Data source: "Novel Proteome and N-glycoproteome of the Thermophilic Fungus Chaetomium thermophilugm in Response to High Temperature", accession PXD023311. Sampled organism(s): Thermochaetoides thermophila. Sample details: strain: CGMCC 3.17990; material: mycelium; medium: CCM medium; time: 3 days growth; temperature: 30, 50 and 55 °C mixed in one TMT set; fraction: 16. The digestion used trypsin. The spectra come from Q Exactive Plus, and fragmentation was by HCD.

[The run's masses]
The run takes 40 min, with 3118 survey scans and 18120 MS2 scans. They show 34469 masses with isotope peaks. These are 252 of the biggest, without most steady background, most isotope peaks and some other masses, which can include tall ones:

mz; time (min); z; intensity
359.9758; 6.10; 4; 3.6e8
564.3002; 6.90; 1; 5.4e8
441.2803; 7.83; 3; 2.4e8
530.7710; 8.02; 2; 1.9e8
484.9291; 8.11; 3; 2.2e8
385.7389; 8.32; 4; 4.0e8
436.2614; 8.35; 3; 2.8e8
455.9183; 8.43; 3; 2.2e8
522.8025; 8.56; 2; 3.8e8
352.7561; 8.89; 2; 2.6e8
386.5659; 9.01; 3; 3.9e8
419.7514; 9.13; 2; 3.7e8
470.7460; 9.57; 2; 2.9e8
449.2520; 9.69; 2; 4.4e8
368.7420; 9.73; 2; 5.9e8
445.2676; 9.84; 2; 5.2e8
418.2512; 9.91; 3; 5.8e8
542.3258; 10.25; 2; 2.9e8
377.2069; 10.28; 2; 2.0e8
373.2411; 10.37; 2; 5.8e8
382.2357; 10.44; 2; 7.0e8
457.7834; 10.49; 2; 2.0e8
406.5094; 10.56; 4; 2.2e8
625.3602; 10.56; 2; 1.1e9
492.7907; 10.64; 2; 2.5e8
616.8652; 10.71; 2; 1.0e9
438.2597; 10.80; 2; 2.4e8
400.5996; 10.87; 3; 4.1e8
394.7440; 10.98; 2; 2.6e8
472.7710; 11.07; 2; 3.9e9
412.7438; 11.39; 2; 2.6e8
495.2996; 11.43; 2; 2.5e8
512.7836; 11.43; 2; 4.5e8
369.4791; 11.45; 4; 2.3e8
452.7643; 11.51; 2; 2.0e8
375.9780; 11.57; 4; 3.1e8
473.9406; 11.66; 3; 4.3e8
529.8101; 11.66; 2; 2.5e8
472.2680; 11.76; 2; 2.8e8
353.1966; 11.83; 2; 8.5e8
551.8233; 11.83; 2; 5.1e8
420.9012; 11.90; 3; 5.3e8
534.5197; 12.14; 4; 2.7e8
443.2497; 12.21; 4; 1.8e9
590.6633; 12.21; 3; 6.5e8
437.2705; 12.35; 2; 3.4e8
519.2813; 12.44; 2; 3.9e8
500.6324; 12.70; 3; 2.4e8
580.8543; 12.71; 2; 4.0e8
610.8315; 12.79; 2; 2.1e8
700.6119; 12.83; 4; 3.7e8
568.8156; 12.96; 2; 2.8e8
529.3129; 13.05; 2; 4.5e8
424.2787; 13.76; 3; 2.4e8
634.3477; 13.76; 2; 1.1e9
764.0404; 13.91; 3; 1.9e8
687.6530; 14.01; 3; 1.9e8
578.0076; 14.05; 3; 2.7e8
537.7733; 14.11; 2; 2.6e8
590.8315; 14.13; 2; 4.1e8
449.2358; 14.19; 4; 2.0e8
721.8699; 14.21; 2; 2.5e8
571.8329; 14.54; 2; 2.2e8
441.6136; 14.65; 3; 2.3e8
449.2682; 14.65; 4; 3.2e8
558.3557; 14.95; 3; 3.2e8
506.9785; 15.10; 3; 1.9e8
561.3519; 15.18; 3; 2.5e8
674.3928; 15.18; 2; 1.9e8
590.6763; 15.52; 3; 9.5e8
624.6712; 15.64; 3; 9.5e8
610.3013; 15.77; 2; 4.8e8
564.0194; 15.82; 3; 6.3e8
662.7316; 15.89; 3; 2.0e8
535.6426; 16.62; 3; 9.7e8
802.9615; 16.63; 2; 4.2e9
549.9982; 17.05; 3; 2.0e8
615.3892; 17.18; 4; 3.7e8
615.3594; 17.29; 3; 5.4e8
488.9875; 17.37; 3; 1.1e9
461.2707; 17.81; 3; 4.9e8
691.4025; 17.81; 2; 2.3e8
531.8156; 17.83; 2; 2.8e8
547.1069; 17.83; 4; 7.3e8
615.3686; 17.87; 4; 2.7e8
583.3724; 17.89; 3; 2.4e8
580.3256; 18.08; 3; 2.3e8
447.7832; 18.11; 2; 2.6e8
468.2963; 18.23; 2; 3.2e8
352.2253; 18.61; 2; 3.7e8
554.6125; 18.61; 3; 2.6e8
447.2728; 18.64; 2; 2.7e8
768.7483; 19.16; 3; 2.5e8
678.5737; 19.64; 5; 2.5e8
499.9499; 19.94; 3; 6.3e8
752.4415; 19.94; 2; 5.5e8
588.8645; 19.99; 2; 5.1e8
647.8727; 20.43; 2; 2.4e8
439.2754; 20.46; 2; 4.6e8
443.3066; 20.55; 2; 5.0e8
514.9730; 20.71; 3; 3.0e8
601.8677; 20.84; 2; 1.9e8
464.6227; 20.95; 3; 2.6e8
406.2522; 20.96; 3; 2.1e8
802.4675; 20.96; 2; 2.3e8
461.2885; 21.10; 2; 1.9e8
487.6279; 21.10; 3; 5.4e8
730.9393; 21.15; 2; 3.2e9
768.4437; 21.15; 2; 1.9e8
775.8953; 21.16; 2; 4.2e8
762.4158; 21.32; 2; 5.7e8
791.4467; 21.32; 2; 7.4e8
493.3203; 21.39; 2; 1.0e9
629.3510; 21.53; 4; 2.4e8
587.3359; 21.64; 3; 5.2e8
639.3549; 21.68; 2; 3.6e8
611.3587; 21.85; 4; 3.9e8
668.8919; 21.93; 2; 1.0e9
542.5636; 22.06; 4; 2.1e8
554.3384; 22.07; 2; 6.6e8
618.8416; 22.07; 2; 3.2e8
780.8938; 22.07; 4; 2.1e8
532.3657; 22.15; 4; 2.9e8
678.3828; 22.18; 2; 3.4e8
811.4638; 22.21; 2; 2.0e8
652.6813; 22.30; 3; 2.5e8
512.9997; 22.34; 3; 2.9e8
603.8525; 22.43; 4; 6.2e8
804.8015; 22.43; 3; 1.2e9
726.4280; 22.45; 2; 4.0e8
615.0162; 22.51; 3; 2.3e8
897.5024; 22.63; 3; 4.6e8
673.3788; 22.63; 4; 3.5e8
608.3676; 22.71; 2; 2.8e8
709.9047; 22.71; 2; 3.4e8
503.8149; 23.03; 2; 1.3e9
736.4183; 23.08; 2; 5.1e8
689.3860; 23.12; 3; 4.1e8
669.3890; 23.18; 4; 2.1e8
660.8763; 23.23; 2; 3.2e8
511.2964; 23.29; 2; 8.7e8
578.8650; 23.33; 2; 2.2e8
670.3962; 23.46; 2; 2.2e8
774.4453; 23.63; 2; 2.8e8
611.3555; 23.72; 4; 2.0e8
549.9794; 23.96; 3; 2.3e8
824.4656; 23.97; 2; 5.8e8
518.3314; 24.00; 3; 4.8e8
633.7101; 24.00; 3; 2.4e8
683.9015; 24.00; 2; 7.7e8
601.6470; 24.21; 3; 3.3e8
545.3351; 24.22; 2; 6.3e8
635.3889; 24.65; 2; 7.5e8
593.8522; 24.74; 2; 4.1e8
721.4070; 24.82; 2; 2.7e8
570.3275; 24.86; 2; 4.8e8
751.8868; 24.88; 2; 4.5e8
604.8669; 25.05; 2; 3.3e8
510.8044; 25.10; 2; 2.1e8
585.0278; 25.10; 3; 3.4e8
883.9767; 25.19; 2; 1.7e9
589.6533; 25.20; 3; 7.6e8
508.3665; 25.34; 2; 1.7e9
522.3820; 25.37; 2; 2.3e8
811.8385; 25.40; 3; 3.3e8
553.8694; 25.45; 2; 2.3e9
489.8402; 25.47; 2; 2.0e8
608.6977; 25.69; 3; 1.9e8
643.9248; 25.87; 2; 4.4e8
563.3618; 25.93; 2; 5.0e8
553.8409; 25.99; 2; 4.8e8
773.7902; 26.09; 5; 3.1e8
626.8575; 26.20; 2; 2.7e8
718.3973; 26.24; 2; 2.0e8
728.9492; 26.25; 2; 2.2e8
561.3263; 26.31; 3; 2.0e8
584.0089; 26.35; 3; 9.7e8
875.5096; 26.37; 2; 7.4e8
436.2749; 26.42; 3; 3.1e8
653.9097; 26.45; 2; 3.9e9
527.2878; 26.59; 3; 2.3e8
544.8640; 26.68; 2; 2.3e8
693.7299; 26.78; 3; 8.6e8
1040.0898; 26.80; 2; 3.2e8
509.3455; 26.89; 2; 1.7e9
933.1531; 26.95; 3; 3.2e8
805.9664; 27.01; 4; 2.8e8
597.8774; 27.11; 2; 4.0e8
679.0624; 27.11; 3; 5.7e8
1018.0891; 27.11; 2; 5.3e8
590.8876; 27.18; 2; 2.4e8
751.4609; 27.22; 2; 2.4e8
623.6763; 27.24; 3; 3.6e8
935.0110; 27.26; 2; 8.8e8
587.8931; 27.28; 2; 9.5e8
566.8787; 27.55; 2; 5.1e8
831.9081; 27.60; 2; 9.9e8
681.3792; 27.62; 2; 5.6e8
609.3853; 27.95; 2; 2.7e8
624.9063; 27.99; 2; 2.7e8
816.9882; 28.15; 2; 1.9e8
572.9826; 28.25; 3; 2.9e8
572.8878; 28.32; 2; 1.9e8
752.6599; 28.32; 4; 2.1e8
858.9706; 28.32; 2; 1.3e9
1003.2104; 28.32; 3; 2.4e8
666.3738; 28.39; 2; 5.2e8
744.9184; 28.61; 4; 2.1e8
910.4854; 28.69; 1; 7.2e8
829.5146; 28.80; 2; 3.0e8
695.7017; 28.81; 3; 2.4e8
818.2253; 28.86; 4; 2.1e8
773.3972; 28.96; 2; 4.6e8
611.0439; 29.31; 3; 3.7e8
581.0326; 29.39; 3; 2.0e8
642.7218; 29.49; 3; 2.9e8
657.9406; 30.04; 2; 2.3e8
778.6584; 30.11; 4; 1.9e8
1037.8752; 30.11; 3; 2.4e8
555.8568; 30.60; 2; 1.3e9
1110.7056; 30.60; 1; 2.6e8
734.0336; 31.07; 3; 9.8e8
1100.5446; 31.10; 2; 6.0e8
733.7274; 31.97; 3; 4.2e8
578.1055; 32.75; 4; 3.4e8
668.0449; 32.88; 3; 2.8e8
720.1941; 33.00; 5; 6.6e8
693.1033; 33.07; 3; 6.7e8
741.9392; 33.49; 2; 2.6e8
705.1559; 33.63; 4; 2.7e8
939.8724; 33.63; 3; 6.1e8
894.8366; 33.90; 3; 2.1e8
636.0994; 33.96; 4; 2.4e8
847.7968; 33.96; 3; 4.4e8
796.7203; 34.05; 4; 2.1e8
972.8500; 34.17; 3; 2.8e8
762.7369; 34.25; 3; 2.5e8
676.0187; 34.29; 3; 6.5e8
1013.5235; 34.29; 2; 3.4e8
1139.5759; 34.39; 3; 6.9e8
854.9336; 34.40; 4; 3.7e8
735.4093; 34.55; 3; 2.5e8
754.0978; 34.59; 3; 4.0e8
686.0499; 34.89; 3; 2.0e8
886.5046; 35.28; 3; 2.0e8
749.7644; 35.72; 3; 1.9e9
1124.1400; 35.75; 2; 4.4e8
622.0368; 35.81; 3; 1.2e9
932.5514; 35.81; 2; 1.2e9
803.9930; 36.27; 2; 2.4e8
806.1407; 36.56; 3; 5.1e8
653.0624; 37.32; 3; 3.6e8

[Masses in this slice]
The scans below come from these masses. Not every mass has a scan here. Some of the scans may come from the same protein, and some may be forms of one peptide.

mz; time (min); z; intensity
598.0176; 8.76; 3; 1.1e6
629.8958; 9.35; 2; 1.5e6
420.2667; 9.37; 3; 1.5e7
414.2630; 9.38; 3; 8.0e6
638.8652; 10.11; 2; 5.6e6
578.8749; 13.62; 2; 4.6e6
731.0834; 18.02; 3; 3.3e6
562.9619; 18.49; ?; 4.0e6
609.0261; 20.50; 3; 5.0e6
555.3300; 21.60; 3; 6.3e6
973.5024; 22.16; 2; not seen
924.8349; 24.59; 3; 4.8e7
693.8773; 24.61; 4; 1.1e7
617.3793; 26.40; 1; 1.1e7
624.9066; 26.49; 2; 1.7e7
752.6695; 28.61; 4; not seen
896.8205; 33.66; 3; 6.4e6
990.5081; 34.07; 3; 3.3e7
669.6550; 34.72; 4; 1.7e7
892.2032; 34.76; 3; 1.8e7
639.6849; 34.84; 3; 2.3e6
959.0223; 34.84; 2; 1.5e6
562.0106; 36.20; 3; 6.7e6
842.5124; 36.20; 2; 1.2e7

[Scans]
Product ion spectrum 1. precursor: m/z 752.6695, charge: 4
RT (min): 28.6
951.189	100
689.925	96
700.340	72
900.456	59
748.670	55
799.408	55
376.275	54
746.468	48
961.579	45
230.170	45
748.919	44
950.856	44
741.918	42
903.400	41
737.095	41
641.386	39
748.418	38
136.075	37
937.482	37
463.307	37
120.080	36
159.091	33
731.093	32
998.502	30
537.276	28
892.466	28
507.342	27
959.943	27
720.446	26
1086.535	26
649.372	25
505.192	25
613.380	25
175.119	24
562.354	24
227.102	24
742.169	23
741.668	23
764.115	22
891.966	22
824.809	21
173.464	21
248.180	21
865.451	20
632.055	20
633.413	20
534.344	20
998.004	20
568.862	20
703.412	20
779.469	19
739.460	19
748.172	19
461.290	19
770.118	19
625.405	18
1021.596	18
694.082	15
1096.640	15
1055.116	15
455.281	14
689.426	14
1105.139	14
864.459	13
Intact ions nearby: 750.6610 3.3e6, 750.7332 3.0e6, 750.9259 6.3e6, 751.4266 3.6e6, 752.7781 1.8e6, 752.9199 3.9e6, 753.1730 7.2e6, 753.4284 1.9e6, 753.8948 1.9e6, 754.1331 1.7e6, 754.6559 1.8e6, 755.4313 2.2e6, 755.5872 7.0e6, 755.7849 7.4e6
Top candidate: [+229.1629]-ALLK[+229.1629]EPDRLPTTQWTVYFSQR
Assignment confidence: 90%
Alternative assignments: none found
Peak annotations:
- 175.119: y1
- 537.276: y4
- 700.340: y5
- 799.408: y6
- 900.456: y7
- 1086.535: y8
- 891.966: y14(2+)
- 998.004: y16(2+)
- 507.342: b5(2+)
- 613.380: b7(2+)
- 461.290: b8(3+)
- 961.579: b13(2+)
- 641.386: b13(3+)
- 703.412: b14(3+)
- 1105.139: b15(2+)
- 737.095: b15(3+)
- 770.118: b16(3+)
- 739.460: b9-NH3(2+)
- 748.172: p-H2O(4+)
- 748.418: p-NH3(4+)
- 120.080: immonium F
- 136.075: immonium Y
- 159.091: immonium W
- 230.170: tag ion
- 748.670: p-NH3(4+) iso1
- 748.919: p-NH3(4+) iso2
- 892.466: y14(2+) iso1
- 998.502: y16(2+) iso1

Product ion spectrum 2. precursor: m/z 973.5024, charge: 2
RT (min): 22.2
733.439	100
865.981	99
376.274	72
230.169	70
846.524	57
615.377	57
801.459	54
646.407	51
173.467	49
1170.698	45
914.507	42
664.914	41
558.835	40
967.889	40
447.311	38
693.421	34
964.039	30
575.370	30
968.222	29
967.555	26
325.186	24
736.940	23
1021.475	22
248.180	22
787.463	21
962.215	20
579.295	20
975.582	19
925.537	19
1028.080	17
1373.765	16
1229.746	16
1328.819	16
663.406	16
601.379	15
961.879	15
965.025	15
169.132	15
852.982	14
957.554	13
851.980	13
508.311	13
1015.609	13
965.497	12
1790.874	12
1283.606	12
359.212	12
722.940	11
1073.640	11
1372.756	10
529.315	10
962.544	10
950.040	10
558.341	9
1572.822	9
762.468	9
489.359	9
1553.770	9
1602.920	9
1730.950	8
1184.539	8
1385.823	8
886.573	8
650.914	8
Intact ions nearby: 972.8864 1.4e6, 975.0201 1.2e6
Top candidate: unknown

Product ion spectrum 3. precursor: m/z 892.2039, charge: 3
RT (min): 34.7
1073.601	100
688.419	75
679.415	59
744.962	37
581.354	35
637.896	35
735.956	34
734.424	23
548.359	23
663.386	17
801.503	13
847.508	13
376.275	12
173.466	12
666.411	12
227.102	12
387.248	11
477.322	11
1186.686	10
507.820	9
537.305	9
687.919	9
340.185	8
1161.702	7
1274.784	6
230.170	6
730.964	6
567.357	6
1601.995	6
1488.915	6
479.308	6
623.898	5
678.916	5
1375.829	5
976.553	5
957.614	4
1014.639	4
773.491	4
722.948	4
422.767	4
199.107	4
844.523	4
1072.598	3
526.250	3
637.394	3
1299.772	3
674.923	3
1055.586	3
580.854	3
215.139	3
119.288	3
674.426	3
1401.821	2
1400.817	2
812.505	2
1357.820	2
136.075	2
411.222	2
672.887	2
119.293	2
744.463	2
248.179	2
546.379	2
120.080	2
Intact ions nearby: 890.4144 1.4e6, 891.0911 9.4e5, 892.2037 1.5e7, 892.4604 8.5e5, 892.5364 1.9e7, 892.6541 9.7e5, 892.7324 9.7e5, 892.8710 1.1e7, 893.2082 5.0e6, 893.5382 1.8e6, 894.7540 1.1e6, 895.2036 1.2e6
Top candidate: [+229.1629]-AK[+229.1629]DAIGFITLLPEIADATK[+229.1629]
Assignment confidence: 99%
Alternative assignments: none found
Peak annotations:
- 376.275: y1
- 477.322: y2
- 548.359: y3
- 663.386: y4
- 734.424: y5
- 847.508: y6
- 976.553: y7
- 1073.601: y8
- 537.305: y8(2+)
- 1186.686: y9
- 1299.772: y10
- 1400.817: y11
- 773.491: b3
- 387.248: b3(2+)
- 844.523: b4
- 422.767: b4(2+)
- 957.614: b5
- 479.308: b5(2+)
- 1014.639: b6
- 507.820: b6(2+)
- 1161.702: b7
- 581.354: b7(2+)
- 1274.784: b8
- 637.896: b8(2+)
- 1375.829: b9
- 688.419: b9(2+)
- 1488.915: b10
- 744.962: b10(2+)
- 1601.995: b11
- 801.503: b11(2+)
- 1055.586: y8-H2O
- 1357.820: b9-H2O
- 679.415: b9-H2O(2+)
- 735.956: b10-H2O(2+)
- 199.107: internal PE-CO
- 215.139: internal IT
- 227.102: internal PE
- 340.185: internal LPE
- 411.222: internal PEIA
- 526.250: internal PEIAD
- 120.080: immonium F
- 230.170: tag ion
- 1401.821: y11 iso1

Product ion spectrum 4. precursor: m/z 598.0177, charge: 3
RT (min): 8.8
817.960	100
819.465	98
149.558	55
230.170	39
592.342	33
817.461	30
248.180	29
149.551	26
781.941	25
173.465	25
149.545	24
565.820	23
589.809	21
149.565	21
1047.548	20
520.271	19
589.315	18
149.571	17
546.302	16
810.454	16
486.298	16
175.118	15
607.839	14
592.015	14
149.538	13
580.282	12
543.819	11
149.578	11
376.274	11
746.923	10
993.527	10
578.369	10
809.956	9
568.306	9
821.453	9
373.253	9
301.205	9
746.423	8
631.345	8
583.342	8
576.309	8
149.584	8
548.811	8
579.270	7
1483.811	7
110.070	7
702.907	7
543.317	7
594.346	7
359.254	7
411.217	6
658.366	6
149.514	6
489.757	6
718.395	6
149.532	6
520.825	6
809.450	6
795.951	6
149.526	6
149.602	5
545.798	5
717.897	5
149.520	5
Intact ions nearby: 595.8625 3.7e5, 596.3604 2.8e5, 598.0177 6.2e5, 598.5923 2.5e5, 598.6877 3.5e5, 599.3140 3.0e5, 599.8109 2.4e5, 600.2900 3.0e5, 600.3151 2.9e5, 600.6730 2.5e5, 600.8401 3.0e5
Top candidate: [+229.1629]-ASK[+229.1629]PENETTK[+229.1629]
Assignment confidence: 99%
Alternative assignments: none found
Peak annotations:
- 376.274: y1
- 578.369: y3
- 821.453: y5
- 1047.548: y7
- 702.907: y8(2+)
- 746.423: y9(2+)
- 301.205: b1
- 373.253: b3(2+)
- 486.298: b5(2+)
- 543.317: b6(2+)
- 607.839: b7(2+)
- 658.366: b8(2+)
- 592.015: p-H2O(3+)
- 592.342: p-NH3(3+)
- 230.170: tag ion
- 746.923: y9(2+) iso1

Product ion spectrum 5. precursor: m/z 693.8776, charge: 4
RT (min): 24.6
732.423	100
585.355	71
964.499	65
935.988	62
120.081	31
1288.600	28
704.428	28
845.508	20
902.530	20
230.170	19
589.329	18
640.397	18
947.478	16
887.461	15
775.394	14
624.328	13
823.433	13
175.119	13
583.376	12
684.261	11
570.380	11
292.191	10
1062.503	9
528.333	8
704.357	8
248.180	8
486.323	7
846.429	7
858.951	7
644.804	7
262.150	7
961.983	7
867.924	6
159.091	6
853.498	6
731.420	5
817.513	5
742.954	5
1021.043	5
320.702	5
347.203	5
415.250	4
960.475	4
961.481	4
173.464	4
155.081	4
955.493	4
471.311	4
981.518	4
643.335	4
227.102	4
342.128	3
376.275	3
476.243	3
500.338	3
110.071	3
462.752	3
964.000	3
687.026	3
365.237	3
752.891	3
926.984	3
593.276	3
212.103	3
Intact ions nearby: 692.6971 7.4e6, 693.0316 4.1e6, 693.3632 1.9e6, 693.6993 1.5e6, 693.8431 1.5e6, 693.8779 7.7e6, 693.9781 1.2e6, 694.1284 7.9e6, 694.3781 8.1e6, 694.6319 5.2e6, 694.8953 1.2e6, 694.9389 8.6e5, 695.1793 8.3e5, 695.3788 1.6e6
Top candidate: [+229.1629]-AGGLGFIGPGAK[+229.1629]PEDTAADLETAR
Assignment confidence: 99%
Alternative assignments: none found
Peak annotations:
- 175.119: y1
- 347.203: y3
- 476.243: y4
- 589.329: y5
- 704.357: y6
- 775.394: y7
- 846.429: y8
- 947.478: y9
- 1062.503: y10
- 1288.600: y12
- 644.804: y12(2+)
- 823.433: y13(2+)
- 858.951: y14(2+)
- 887.461: y15(2+)
- 935.988: y16(2+)
- 624.328: y16(3+)
- 964.499: y17(2+)
- 643.335: y17(3+)
- 1021.043: y18(2+)
- 415.250: b3
- 528.333: b4
- 585.355: b5
- 732.423: b6
- 845.508: b7
- 902.530: b8
- 742.954: b12(2+)
- 926.984: y16-H2O(2+)
- 955.493: y17-H2O(2+)
- 500.338: a4
- 704.428: a6
- 817.513: a7
- 155.081: internal GP
- 212.103: internal GPG
- 227.102: internal PE
- 342.128: internal PED
- 486.323: internal GAK[+229.1629]
- 583.376: internal PGAK[+229.1629]
- 120.081: immonium F
- 230.170: tag ion

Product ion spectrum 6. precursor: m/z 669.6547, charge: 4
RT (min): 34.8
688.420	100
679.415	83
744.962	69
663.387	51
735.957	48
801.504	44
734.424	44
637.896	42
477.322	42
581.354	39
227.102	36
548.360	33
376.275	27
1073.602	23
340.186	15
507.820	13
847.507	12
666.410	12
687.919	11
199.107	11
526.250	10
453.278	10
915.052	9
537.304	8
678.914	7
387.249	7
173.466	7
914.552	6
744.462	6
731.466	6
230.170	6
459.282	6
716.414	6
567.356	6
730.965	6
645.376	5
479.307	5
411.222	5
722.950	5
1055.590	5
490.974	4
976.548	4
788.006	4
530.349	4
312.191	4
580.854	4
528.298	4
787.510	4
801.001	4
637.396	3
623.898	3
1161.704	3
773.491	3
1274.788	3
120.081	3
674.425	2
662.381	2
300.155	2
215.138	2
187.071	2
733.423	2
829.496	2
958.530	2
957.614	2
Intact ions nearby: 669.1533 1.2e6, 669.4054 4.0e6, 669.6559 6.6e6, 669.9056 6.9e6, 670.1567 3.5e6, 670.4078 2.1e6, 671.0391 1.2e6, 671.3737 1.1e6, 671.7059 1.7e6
Top candidate: [+229.1629]-AK[+229.1629]DAIGFITLLPEIADATK[+229.1629] picked at isotope +1
Assignment confidence: 99%
Alternative assignments: none found
Peak annotations:
- 376.275: y1
- 477.322: y2
- 548.360: y3
- 663.387: y4
- 734.424: y5
- 847.507: y6
- 976.548: y7
- 1073.602: y8
- 537.304: y8(2+)
- 773.491: b3
- 387.249: b3(2+)
- 957.614: b5
- 479.307: b5(2+)
- 507.820: b6(2+)
- 1161.704: b7
- 581.354: b7(2+)
- 1274.788: b8
- 637.896: b8(2+)
- 688.420: b9(2+)
- 744.962: b10(2+)
- 801.504: b11(2+)
- 914.552: b13(2+)
- 530.349: y3-H2O
- 645.376: y4-H2O
- 716.414: y5-H2O
- 829.496: y6-H2O
- 1055.590: y8-H2O
- 528.298: y8-H2O(2+)
- 679.415: b9-H2O(2+)
- 735.957: b10-H2O(2+)
- 187.071: internal DA
- 199.107: internal PE-CO
- 215.138: internal IT
- 227.102: internal PE
- 300.155: internal DAI
- 340.186: internal LPE
- 411.222: internal PEIA
- 526.250: internal PEIAD
- 120.081: immonium F
- 230.170: tag ion
- 915.052: b13(2+) iso1

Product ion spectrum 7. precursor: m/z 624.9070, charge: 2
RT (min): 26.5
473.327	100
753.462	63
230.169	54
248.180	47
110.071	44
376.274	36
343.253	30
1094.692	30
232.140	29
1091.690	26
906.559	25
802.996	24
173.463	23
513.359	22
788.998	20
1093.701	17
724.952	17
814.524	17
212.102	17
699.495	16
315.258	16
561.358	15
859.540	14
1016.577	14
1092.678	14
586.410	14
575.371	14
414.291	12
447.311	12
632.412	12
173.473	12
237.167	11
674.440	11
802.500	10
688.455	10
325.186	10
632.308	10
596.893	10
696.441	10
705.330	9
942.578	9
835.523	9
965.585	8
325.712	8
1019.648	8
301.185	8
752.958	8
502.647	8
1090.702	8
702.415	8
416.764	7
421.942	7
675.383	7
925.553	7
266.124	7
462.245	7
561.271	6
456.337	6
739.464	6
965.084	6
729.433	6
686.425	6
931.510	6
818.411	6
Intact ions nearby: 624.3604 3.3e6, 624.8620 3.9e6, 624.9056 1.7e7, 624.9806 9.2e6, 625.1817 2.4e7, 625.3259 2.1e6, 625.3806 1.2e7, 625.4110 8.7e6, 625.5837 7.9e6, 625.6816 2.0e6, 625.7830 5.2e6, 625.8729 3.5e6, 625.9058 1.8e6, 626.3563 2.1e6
Top candidate: [+229.1629]-IAFLQAK[+229.1629]
Assignment confidence: 99%
Alternative assignments: none found
Peak annotations:
- 376.274: y1
- 447.311: y2
- 575.371: y3
- 688.455: y4
- 835.523: y5
- 906.559: y6
- 343.253: b1
- 414.291: b2
- 561.358: b3
- 674.440: b4
- 802.500: b5
- 315.258: a1
- 230.169: tag ion

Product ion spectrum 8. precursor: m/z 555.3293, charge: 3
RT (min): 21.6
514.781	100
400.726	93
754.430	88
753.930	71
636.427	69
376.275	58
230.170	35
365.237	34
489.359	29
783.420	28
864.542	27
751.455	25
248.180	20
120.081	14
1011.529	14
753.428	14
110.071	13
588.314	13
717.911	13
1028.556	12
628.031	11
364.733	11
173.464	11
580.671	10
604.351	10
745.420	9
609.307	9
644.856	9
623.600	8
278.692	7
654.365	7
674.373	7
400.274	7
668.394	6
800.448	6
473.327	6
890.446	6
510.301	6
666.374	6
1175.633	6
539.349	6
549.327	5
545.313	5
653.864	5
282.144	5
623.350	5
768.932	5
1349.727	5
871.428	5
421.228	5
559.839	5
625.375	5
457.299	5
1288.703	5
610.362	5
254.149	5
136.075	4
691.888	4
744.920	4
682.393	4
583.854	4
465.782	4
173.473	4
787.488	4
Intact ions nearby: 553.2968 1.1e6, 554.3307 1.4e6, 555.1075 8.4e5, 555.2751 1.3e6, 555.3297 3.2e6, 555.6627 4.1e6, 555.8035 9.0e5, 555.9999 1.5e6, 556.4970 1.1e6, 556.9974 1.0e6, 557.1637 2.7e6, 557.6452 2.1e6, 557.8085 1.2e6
Top candidate: [+229.1629]-AVREDIDFIK[+229.1629]
Assignment confidence: 99%
Alternative assignments: none found
Peak annotations:
- 376.275: y1
- 489.359: y2
- 636.427: y3
- 751.455: y4
- 864.542: y5
- 682.393: y9(2+)
- 400.274: b2
- 278.692: b3(2+)
- 800.448: b5
- 400.726: b5(2+)
- 1028.556: b7
- 514.781: b7(2+)
- 1175.633: b8
- 588.314: b8(2+)
- 1288.703: b9
- 644.856: b9(2+)
- 539.349: b3-NH3
- 668.394: b4-NH3
- 783.420: b5-NH3
- 1011.529: b7-NH3
- 549.327: p-H2O(3+)
- 120.081: immonium F
- 230.170: tag ion

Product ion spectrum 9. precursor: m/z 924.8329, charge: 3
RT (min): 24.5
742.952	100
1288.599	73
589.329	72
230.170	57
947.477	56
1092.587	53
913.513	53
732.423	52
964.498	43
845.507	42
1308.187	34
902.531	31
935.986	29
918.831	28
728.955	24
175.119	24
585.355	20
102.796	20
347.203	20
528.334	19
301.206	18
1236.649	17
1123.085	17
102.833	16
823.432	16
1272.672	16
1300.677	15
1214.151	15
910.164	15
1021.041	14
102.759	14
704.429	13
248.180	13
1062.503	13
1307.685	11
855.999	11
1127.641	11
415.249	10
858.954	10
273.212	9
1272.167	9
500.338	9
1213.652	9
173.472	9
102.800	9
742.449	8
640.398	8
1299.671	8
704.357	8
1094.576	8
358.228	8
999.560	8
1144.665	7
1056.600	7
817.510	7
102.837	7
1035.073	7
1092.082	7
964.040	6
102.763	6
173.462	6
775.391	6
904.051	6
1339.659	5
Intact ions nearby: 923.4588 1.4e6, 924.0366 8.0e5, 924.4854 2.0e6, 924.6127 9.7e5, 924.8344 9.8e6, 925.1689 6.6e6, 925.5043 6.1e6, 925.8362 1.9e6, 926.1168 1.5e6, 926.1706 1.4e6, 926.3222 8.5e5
Same neutral mass as scan 5, in a different charge state and at about the same time. Recurring here: scan 5's y9, y10, y12, y13(2+), y14(2+), y16(2+), y17(2+) and y18(2+).
Top candidate: [+229.1629]-AGGLGFIGPGAK[+229.1629]PEDTAADLETAR
Assignment confidence: 99%
Alternative assignments: none found
Peak annotations:
- 175.119: y1
- 347.203: y3
- 589.329: y5
- 704.357: y6
- 775.391: y7
- 947.477: y9
- 1062.503: y10
- 1288.599: y12
- 823.432: y13(2+)
- 858.954: y14(2+)
- 935.986: y16(2+)
- 964.498: y17(2+)
- 1021.041: y18(2+)
- 1094.576: y19(2+)
- 1123.085: y20(2+)
- 1236.649: y23(2+)
- 301.206: b1
- 358.228: b2
- 415.249: b3
- 528.334: b4
- 585.355: b5
- 732.423: b6
- 845.507: b7
- 902.531: b8
- 1056.600: b10
- 1127.641: b11
- 742.952: b12(2+)
- 855.999: b14(2+)
- 913.513: b15(2+)
- 964.040: b16(2+)
- 999.560: b17(2+)
- 1035.073: b18(2+)
- 1092.587: b19(2+)
- 1213.652: b21(2+)
- 273.212: a1
- 500.338: a4
- 704.429: a6
- 817.510: a7
- 918.831: p-H2O(3+)
- 230.170: tag ion
- 1214.151: b21(2+) iso1

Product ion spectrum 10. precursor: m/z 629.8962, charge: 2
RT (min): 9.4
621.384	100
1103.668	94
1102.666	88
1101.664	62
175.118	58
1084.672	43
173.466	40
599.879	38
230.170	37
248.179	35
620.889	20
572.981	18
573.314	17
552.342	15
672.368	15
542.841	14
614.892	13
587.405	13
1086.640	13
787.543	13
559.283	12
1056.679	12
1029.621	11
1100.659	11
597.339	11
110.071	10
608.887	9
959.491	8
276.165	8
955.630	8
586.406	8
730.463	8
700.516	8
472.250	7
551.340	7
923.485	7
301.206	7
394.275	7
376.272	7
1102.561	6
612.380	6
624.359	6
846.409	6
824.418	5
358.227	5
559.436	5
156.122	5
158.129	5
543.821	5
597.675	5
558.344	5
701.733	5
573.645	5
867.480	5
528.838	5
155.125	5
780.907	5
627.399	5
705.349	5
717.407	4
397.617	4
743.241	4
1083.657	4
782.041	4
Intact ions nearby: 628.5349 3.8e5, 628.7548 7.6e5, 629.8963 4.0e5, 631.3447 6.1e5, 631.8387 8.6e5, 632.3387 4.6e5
Top candidate: [+229.1629]-K[+229.1629]LSPAER
Assignment confidence: 95%
Alternative assignments: none found
Peak annotations:
- 175.118: y1
- 472.250: y4
- 559.283: y5
- 672.368: y6
- 700.516: b2
- 787.543: b3
- 955.630: b5
- 1084.672: b6
- 542.841: b6(2+)
- 559.436: a1
- 1056.679: a6
- 620.889: p-H2O(2+)
- 621.384: p-NH3(2+)
- 230.170: tag ion

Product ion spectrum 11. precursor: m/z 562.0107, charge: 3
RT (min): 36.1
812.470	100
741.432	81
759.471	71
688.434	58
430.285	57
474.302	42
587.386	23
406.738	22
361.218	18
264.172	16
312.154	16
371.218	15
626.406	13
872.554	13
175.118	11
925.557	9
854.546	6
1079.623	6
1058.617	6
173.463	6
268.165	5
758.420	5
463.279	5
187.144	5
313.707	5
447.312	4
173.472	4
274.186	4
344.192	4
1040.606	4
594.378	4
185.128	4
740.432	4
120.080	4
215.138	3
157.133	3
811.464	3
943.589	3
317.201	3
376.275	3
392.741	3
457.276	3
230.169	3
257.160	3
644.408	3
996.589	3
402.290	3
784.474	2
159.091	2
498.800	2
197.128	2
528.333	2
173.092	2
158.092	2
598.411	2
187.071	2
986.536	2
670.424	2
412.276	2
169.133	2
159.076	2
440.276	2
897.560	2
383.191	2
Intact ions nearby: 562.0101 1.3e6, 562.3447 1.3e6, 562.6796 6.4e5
Top candidate: [+229.1629]-SLPVDALATILSVR
Assignment confidence: 99%
Alternative assignments: none found
Peak annotations:
- 175.118: y1
- 274.186: y2
- 361.218: y3
- 474.302: y4
- 587.386: y5
- 688.434: y6
- 759.471: y7
- 872.554: y8
- 943.589: y9
- 1058.617: y10
- 317.201: b1
- 430.285: b2
- 626.406: b4
- 741.432: b5
- 812.470: b6
- 925.557: b7
- 996.589: b8
- 158.092: y1-NH3
- 257.160: y2-NH3
- 344.192: y3-NH3
- 457.276: y4-NH3
- 670.424: y6-H2O
- 854.546: y8-H2O
- 1040.606: y10-H2O
- 412.276: b2-H2O
- 1079.623: b9-H2O
- 402.290: a2
- 598.411: a4
- 784.474: a6
- 897.560: a7
- 157.133: internal AL-CO
- 159.076: internal DA-CO
- 169.133: internal PV-CO
- 173.092: internal AT
- 185.128: internal AL
- 187.071: internal DA
- 187.144: internal TI-CO
- 197.128: internal PV
- 215.138: internal TI
- 312.154: internal PVD
- 383.191: internal PVDA
- 230.169: tag ion
Likely co-fragmented peptide: [+229.1629]-AAGVTEVEPIWASLFAK[+229.1629], charge 4, m/z 562.57; its peaks: y1 376.275, y2 447.312, b4 528.333, y3 594.378, b6 758.420, b8 986.536

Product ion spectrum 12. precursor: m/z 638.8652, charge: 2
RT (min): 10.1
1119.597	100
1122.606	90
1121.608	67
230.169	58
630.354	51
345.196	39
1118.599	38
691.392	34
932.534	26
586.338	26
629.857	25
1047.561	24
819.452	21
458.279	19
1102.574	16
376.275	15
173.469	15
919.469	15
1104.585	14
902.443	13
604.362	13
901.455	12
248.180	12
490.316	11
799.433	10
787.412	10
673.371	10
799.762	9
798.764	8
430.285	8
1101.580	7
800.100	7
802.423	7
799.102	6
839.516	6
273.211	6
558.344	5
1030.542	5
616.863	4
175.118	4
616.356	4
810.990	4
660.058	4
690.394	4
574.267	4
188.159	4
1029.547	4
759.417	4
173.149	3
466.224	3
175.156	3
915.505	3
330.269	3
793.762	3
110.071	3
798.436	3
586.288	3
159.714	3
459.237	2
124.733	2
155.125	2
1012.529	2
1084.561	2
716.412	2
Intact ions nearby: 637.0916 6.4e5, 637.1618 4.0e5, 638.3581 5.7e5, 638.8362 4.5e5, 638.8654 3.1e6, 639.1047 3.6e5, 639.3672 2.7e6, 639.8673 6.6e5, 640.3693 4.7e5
Top candidate: [+229.1629]-DLQSNNK[+229.1629]
Assignment confidence: 99%
Alternative assignments: none found
Peak annotations:
- 376.275: y1
- 490.316: y2
- 604.362: y3
- 691.392: y4
- 819.452: y5
- 932.534: y6
- 345.196: b1
- 458.279: b2
- 586.338: b3
- 673.371: b4
- 787.412: b5
- 901.455: b6
- 802.423: y5-NH3
- 915.505: y6-NH3
- 430.285: a2
- 558.344: a3
- 759.417: a5
- 629.857: p-H2O(2+)
- 630.354: p-NH3(2+)
- 230.169: tag ion

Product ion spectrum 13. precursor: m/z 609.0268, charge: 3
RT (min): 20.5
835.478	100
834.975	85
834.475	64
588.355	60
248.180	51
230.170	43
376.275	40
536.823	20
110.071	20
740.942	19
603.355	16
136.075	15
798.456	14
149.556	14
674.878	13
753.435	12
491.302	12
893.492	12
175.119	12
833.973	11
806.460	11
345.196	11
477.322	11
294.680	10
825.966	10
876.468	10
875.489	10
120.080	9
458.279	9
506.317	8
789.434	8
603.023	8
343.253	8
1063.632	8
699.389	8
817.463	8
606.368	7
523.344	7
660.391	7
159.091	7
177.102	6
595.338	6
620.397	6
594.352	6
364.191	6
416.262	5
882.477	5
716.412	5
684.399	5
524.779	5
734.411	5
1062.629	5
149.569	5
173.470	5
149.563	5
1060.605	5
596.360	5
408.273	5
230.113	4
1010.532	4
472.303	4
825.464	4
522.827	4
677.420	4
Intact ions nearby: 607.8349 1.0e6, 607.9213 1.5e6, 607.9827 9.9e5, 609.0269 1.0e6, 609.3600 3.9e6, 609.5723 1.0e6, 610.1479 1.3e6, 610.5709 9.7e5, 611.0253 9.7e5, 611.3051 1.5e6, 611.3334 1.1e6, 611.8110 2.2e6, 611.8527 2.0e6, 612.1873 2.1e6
Top candidate: [+229.1629]-DLK[+229.1629]QEFETK[+229.1629]
Assignment confidence: 99%
Alternative assignments: none found
Peak annotations:
- 376.275: y1
- 477.322: y2
- 606.368: y3
- 753.435: y4
- 882.477: y5
- 1010.532: y6
- 684.399: y7(2+)
- 740.942: y8(2+)
- 345.196: b1
- 458.279: b2
- 408.273: b3(2+)
- 472.303: b4(2+)
- 536.823: b5(2+)
- 674.878: b7(2+)
- 588.355: y3-H2O
- 294.680: y3-H2O(2+)
- 603.023: p-H2O(3+)
- 603.355: p-NH3(3+)
- 120.080: immonium F
- 230.170: tag ion

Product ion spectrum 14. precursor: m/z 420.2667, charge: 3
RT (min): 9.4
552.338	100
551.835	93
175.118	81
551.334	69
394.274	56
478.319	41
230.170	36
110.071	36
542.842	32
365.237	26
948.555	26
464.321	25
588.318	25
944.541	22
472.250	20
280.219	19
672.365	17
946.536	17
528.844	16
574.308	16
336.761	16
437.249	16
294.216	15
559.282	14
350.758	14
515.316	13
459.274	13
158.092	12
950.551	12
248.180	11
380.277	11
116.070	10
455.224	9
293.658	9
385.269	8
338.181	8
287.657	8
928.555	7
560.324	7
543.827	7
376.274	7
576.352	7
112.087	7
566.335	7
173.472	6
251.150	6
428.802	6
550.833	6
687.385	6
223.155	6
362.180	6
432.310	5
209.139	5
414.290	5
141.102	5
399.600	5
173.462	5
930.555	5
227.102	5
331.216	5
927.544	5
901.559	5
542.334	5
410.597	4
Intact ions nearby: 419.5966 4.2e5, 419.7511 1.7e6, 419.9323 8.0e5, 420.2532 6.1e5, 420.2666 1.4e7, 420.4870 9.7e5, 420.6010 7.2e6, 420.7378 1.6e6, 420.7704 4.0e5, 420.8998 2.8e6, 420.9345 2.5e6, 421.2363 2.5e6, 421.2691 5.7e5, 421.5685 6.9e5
The same neutral mass as scan 10, in a different charge state and at about the same time. Shared peaks include scan 10's b6(2+), y1, y4, y5 and y6.
Top candidate: [+229.1629]-K[+229.1629]LSPAER
Assignment confidence: 98%
Alternative assignments: none found
Peak annotations:
- 175.118: y1
- 472.250: y4
- 559.282: y5
- 672.365: y6
- 294.216: b1(2+)
- 350.758: b2(2+)
- 394.274: b3(2+)
- 478.319: b5(2+)
- 542.842: b6(2+)
- 158.092: y1-NH3
- 455.224: y4-NH3
- 385.269: b3-H2O(2+)
- 112.087: immonium R-NH3
- 230.170: tag ion
Likely co-fragmented peptide: [+229.1629]-TQEVHVYR, charge 3, m/z 420.90; its peaks: y2 338.181, y3 437.249, b2 459.274, y4 574.308, b3 588.318, b4 687.385

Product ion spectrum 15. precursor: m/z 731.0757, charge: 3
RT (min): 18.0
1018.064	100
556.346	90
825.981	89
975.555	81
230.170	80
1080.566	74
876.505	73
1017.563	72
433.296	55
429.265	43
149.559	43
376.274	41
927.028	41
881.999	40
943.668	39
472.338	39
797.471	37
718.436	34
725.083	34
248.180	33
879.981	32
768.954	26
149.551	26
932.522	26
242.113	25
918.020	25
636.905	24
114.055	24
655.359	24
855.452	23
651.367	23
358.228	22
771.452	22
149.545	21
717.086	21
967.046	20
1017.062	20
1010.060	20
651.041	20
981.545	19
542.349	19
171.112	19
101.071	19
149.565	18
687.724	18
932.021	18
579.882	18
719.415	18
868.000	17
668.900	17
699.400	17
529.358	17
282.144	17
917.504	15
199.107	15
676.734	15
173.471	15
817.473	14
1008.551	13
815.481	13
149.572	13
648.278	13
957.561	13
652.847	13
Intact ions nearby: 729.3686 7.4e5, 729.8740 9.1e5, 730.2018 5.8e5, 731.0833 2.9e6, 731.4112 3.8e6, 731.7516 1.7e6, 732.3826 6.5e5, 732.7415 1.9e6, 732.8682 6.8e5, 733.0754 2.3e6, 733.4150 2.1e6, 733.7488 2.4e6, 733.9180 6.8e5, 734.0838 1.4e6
Top candidate: [+42.0106]-AQPTTGGTYNTNPLK[+229.1629]K[+229.1629]
Assignment confidence: 99%
Alternative assignments: none found
Peak annotations:
- 376.274: y1
- 943.668: y4
- 472.338: y4(2+)
- 529.358: y5(2+)
- 579.882: y6(2+)
- 636.905: y7(2+)
- 718.436: y8(2+)
- 768.954: y9(2+)
- 797.471: y10(2+)
- 825.981: y11(2+)
- 876.505: y12(2+)
- 927.028: y13(2+)
- 975.555: y14(2+)
- 114.055: b1
- 242.113: b2
- 817.473: y11-NH3(2+)
- 868.000: y12-NH3(2+)
- 918.020: y13-H2O(2+)
- 967.046: y14-NH3(2+)
- 101.071: immonium Q
- 230.170: tag ion

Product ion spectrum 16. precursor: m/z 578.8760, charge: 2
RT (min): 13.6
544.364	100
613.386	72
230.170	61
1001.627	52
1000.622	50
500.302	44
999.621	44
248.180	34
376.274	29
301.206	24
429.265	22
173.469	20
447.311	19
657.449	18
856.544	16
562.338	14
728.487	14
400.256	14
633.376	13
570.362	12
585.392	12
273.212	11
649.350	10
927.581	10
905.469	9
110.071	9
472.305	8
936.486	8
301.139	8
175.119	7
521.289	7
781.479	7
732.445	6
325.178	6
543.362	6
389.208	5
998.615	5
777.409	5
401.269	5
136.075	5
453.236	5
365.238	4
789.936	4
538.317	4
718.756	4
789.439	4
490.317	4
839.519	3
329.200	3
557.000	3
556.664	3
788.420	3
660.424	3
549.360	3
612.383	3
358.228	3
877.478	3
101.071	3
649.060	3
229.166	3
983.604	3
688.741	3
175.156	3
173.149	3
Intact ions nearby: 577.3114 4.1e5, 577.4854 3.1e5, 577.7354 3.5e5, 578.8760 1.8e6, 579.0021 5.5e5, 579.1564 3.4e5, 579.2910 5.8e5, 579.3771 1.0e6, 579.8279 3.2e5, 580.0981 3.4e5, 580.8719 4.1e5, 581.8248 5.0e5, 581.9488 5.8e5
Top candidate: [+229.1629]-AQALPAK[+229.1629]
Assignment confidence: 99%
Alternative assignments: none found
Peak annotations:
- 376.274: y1
- 447.311: y2
- 544.364: y3
- 657.449: y4
- 728.487: y5
- 856.544: y6
- 301.206: b1
- 429.265: b2
- 500.302: b3
- 613.386: b4
- 781.479: b6
- 839.519: y6-NH3
- 273.212: a1
- 401.269: a2
- 472.305: a3
- 585.392: a4
- 570.362: p-NH3(2+)
- 101.071: immonium Q
- 230.170: tag ion

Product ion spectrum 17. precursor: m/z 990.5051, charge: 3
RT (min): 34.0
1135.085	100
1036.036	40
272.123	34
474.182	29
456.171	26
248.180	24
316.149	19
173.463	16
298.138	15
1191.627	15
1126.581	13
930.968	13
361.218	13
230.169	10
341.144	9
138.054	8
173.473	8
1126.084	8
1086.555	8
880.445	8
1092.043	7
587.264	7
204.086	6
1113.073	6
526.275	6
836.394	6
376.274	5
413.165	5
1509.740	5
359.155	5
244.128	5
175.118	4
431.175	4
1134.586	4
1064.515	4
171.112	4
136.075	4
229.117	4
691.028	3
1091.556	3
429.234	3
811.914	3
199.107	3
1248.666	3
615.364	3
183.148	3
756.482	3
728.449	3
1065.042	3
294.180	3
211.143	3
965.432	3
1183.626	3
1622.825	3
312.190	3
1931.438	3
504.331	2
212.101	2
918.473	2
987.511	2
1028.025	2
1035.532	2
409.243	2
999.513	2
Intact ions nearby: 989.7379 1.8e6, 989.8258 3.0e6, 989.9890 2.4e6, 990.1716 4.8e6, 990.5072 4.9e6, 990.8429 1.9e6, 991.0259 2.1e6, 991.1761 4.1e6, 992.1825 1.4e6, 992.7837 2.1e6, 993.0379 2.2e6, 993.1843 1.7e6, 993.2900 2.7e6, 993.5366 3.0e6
Top candidate: no confident match

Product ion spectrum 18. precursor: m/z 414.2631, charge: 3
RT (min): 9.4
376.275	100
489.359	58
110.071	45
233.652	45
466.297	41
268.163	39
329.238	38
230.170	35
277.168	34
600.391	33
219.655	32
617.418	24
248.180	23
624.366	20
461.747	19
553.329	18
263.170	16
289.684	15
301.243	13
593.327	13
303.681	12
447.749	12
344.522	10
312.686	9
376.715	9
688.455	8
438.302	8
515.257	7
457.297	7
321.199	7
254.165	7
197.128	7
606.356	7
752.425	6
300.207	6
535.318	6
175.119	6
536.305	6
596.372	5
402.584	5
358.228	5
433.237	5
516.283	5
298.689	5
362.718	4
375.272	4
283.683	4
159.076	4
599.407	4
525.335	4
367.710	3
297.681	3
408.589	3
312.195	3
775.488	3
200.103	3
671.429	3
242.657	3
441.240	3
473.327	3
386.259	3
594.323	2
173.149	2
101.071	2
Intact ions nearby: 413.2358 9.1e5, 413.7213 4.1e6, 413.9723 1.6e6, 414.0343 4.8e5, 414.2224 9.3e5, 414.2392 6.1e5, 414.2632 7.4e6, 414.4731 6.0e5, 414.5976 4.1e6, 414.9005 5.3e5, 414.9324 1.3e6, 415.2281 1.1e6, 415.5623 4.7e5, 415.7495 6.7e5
Top candidate: [+229.1629]-VHSAQIK[+229.1629]
Assignment confidence: 99%
Alternative assignments: none found
Peak annotations:
- 376.275: y1
- 489.359: y2
- 617.418: y3
- 688.455: y4
- 775.488: y5
- 329.238: b1
- 466.297: b2
- 233.652: b2(2+)
- 553.329: b3
- 277.168: b3(2+)
- 624.366: b4
- 312.686: b4(2+)
- 752.425: b5
- 376.715: b5(2+)
- 599.407: y3-H2O
- 600.391: y3-NH3
- 671.429: y4-NH3
- 535.318: b3-H2O
- 268.163: b3-H2O(2+)
- 606.356: b4-H2O
- 303.681: b4-H2O(2+)
- 367.710: b5-H2O(2+)
- 301.243: a1
- 438.302: a2
- 525.335: a3
- 596.372: a4
- 408.589: p-NH3(3+)
- 159.076: internal SA
- 200.103: internal AQ
- 101.071: immonium Q
- 110.071: immonium H
- 230.170: tag ion

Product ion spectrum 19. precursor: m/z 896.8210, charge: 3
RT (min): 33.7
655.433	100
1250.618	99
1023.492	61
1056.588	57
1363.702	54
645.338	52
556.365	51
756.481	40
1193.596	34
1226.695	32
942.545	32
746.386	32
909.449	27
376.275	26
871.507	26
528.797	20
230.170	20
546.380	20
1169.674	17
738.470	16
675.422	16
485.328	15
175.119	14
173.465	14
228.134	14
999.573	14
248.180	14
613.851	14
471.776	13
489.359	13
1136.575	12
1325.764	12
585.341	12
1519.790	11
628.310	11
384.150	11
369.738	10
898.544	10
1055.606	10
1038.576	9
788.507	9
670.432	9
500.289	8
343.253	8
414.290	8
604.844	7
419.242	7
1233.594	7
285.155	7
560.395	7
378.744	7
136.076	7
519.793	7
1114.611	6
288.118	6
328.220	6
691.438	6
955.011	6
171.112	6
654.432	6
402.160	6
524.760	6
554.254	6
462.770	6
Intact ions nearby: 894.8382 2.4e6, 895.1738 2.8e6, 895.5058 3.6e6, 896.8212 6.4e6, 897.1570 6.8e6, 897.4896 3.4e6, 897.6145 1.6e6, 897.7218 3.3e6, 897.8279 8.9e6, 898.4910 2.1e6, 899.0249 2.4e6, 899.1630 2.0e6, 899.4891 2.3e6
Top candidate: unassigned

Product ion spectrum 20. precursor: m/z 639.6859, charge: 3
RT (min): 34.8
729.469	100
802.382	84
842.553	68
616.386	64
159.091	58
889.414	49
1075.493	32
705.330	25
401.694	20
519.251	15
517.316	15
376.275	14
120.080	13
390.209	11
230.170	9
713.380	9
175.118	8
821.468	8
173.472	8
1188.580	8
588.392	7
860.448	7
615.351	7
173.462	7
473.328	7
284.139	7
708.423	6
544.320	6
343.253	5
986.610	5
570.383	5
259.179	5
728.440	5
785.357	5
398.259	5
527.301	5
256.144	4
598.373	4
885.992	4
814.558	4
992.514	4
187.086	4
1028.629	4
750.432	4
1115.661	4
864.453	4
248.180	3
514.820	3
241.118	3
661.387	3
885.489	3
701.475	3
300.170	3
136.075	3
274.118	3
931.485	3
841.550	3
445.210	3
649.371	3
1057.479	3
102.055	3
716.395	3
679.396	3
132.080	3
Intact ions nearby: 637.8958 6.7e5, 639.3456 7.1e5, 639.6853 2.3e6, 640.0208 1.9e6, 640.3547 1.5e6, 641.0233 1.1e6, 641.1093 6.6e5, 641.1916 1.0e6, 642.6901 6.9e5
Top candidate: [+229.1629]-LSSVLLWSPWETNR
Assignment confidence: 99%
Alternative assignments: none found
Peak annotations:
- 175.118: y1
- 390.209: y3
- 519.251: y4
- 705.330: y5
- 802.382: y6
- 401.694: y6(2+)
- 889.414: y7
- 445.210: y7(2+)
- 1075.493: y8
- 1188.580: y9
- 343.253: b1
- 517.316: b3
- 616.386: b4
- 729.469: b5
- 842.553: b6
- 1028.629: b7
- 1115.661: b8
- 785.357: y6-NH3
- 1057.479: y8-H2O
- 598.373: b4-H2O
- 588.392: a4
- 701.475: a5
- 814.558: a6
- 256.144: internal PW-CO
- 274.118: internal WS
- 284.139: internal PW
- 300.170: internal LW
- 102.055: immonium E
- 159.091: immonium W
- 230.170: tag ion

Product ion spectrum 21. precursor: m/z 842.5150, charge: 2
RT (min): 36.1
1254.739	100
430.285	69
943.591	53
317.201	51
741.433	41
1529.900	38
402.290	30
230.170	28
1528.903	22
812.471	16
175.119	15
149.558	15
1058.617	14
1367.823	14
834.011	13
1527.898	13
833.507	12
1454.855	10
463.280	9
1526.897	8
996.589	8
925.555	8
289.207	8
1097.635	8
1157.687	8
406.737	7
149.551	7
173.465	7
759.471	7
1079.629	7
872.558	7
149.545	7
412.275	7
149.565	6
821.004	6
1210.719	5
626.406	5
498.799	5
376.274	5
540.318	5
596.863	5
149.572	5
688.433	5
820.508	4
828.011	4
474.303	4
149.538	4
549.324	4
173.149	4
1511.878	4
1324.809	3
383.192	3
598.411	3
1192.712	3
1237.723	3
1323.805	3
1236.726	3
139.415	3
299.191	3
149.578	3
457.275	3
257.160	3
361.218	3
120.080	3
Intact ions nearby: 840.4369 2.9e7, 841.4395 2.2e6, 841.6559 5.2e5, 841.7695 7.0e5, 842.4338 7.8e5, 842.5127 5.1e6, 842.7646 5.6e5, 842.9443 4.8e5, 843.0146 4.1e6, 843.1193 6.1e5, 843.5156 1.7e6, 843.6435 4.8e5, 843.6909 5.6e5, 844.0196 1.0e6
The same neutral mass as scan 11, at another charge and at about the same time. Shared peaks include that scan's y1, y3, y4, y6, y7, y8, y9 and y10.
Top candidate: [+229.1629]-SLPVDALATILSVR
Assignment confidence: 99%
Alternative assignments: none found
Peak annotations:
- 175.119: y1
- 361.218: y3
- 474.303: y4
- 688.433: y6
- 759.471: y7
- 872.558: y8
- 943.591: y9
- 1058.617: y10
- 1157.687: y11
- 1254.739: y12
- 1367.823: y13
- 317.201: b1
- 430.285: b2
- 626.406: b4
- 741.433: b5
- 812.471: b6
- 925.555: b7
- 996.589: b8
- 1097.635: b9
- 1210.719: b10
- 1323.805: b11
- 257.160: y2-NH3
- 457.275: y4-NH3
- 1236.726: y12-H2O
- 1237.723: y12-NH3
- 412.275: b2-H2O
- 1079.629: b9-H2O
- 1192.712: b10-H2O
- 289.207: a1
- 402.290: a2
- 598.411: a4
- 833.507: p-H2O(2+)
- 383.192: internal PVDA
- 230.170: tag ion
- 834.011: p-H2O(2+) iso1
- 1324.809: b11 iso1

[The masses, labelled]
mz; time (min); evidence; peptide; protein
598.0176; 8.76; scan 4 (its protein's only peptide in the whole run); [+229.1629]-ASK[+229.1629]PENETTK[+229.1629]; ERT1/acuK family PAS domain-containing protein (G0RZ33) (rests on one peptide)
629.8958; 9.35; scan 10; [+229.1629]-K[+229.1629]LSPAER; HMG box domain-containing protein (G0S0C7)
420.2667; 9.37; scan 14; [+229.1629]-K[+229.1629]LSPAER; HMG box domain-containing protein (G0S0C7)
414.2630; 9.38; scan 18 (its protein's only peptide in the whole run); [+229.1629]-VHSAQIK[+229.1629]; DNA damage-inducible protein 1 (G0S8E8) (rests on one peptide)
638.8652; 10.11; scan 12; [+229.1629]-DLQSNNK[+229.1629]; Peroxisomal membrane protein PEX14 (G0S8W7)
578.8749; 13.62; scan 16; [+229.1629]-AQALPAK[+229.1629]; NUP188
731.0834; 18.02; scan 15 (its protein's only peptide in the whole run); [+42.0106]-AQPTTGGTYNTNPLK[+229.1629]K[+229.1629]; Putative GTP-binding protein (G0S496) (rests on one peptide)
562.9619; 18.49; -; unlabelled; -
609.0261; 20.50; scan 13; [+229.1629]-DLK[+229.1629]QEFETK[+229.1629]; NUP188
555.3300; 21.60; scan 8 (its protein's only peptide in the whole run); [+229.1629]-AVREDIDFIK[+229.1629]; Carbonic anhydrase (G0SH88) (rests on one peptide)
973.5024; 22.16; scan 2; unlabelled; -
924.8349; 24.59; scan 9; [+229.1629]-AGGLGFIGPGAK[+229.1629]PEDTAADLETAR; Nitronate monooxygenase domain-containing protein (G0SI66)
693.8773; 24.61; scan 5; [+229.1629]-AGGLGFIGPGAK[+229.1629]PEDTAADLETAR; Nitronate monooxygenase domain-containing protein (G0SI66)
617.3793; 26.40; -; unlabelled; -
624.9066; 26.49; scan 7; [+229.1629]-IAFLQAK[+229.1629]; Peroxisomal membrane protein PEX14 (G0S8W7)
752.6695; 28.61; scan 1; [+229.1629]-ALLK[+229.1629]EPDRLPTTQWTVYFSQR; HMG box domain-containing protein (G0S0C7)
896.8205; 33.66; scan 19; unlabelled; -
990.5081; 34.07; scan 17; unlabelled; -
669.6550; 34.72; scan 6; [+229.1629]-AK[+229.1629]DAIGFITLLPEIADATK[+229.1629] picked at isotope +1; Nitronate monooxygenase domain-containing protein (G0SI66)
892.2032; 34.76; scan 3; [+229.1629]-AK[+229.1629]DAIGFITLLPEIADATK[+229.1629]; Nitronate monooxygenase domain-containing protein (G0SI66)
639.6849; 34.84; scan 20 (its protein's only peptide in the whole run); [+229.1629]-LSSVLLWSPWETNR; Mitochondrial escape protein 2 (G0RYP8) (rests on one peptide)
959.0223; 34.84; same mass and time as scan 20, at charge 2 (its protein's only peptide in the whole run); [+229.1629]-LSSVLLWSPWETNR; Mitochondrial escape protein 2 (G0RYP8) (rests on one peptide)
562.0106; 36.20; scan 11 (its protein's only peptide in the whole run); [+229.1629]-SLPVDALATILSVR; Letm1 RBD domain-containing protein (G0S270) (rests on one peptide)
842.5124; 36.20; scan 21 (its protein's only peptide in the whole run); [+229.1629]-SLPVDALATILSVR; Letm1 RBD domain-containing protein (G0S270) (rests on one peptide)

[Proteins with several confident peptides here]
- Scans 1, 10 and 14: 2 peptides of HMG box domain-containing protein (CTHT_0009550, G0S0C7, Chaetomium thermophilum). These scans cover residues 124-144 and 275-281 of its 305 residues.
- Scans 3, 5, 6 and 9: 2 peptides of Nitronate monooxygenase domain-containing protein (CTHT_0074680, G0SI66, Chaetomium thermophilum). These scans cover residues 46-69 and 178-196 of its 359 residues.
- Scans 7 and 12: 2 peptides of Peroxisomal membrane protein PEX14 (CTHT_0043690, G0S8W7, Chaetomium thermophilum). These scans cover residues 29-35 and 185-191 of its 392 residues.
- Scans 13 and 16: 2 peptides of Nucleoporin NUP188 (NUP188, G0SFH5, Chaetomium thermophilum). These scans cover residues 70-78 and 258-264 of its 1858 residues.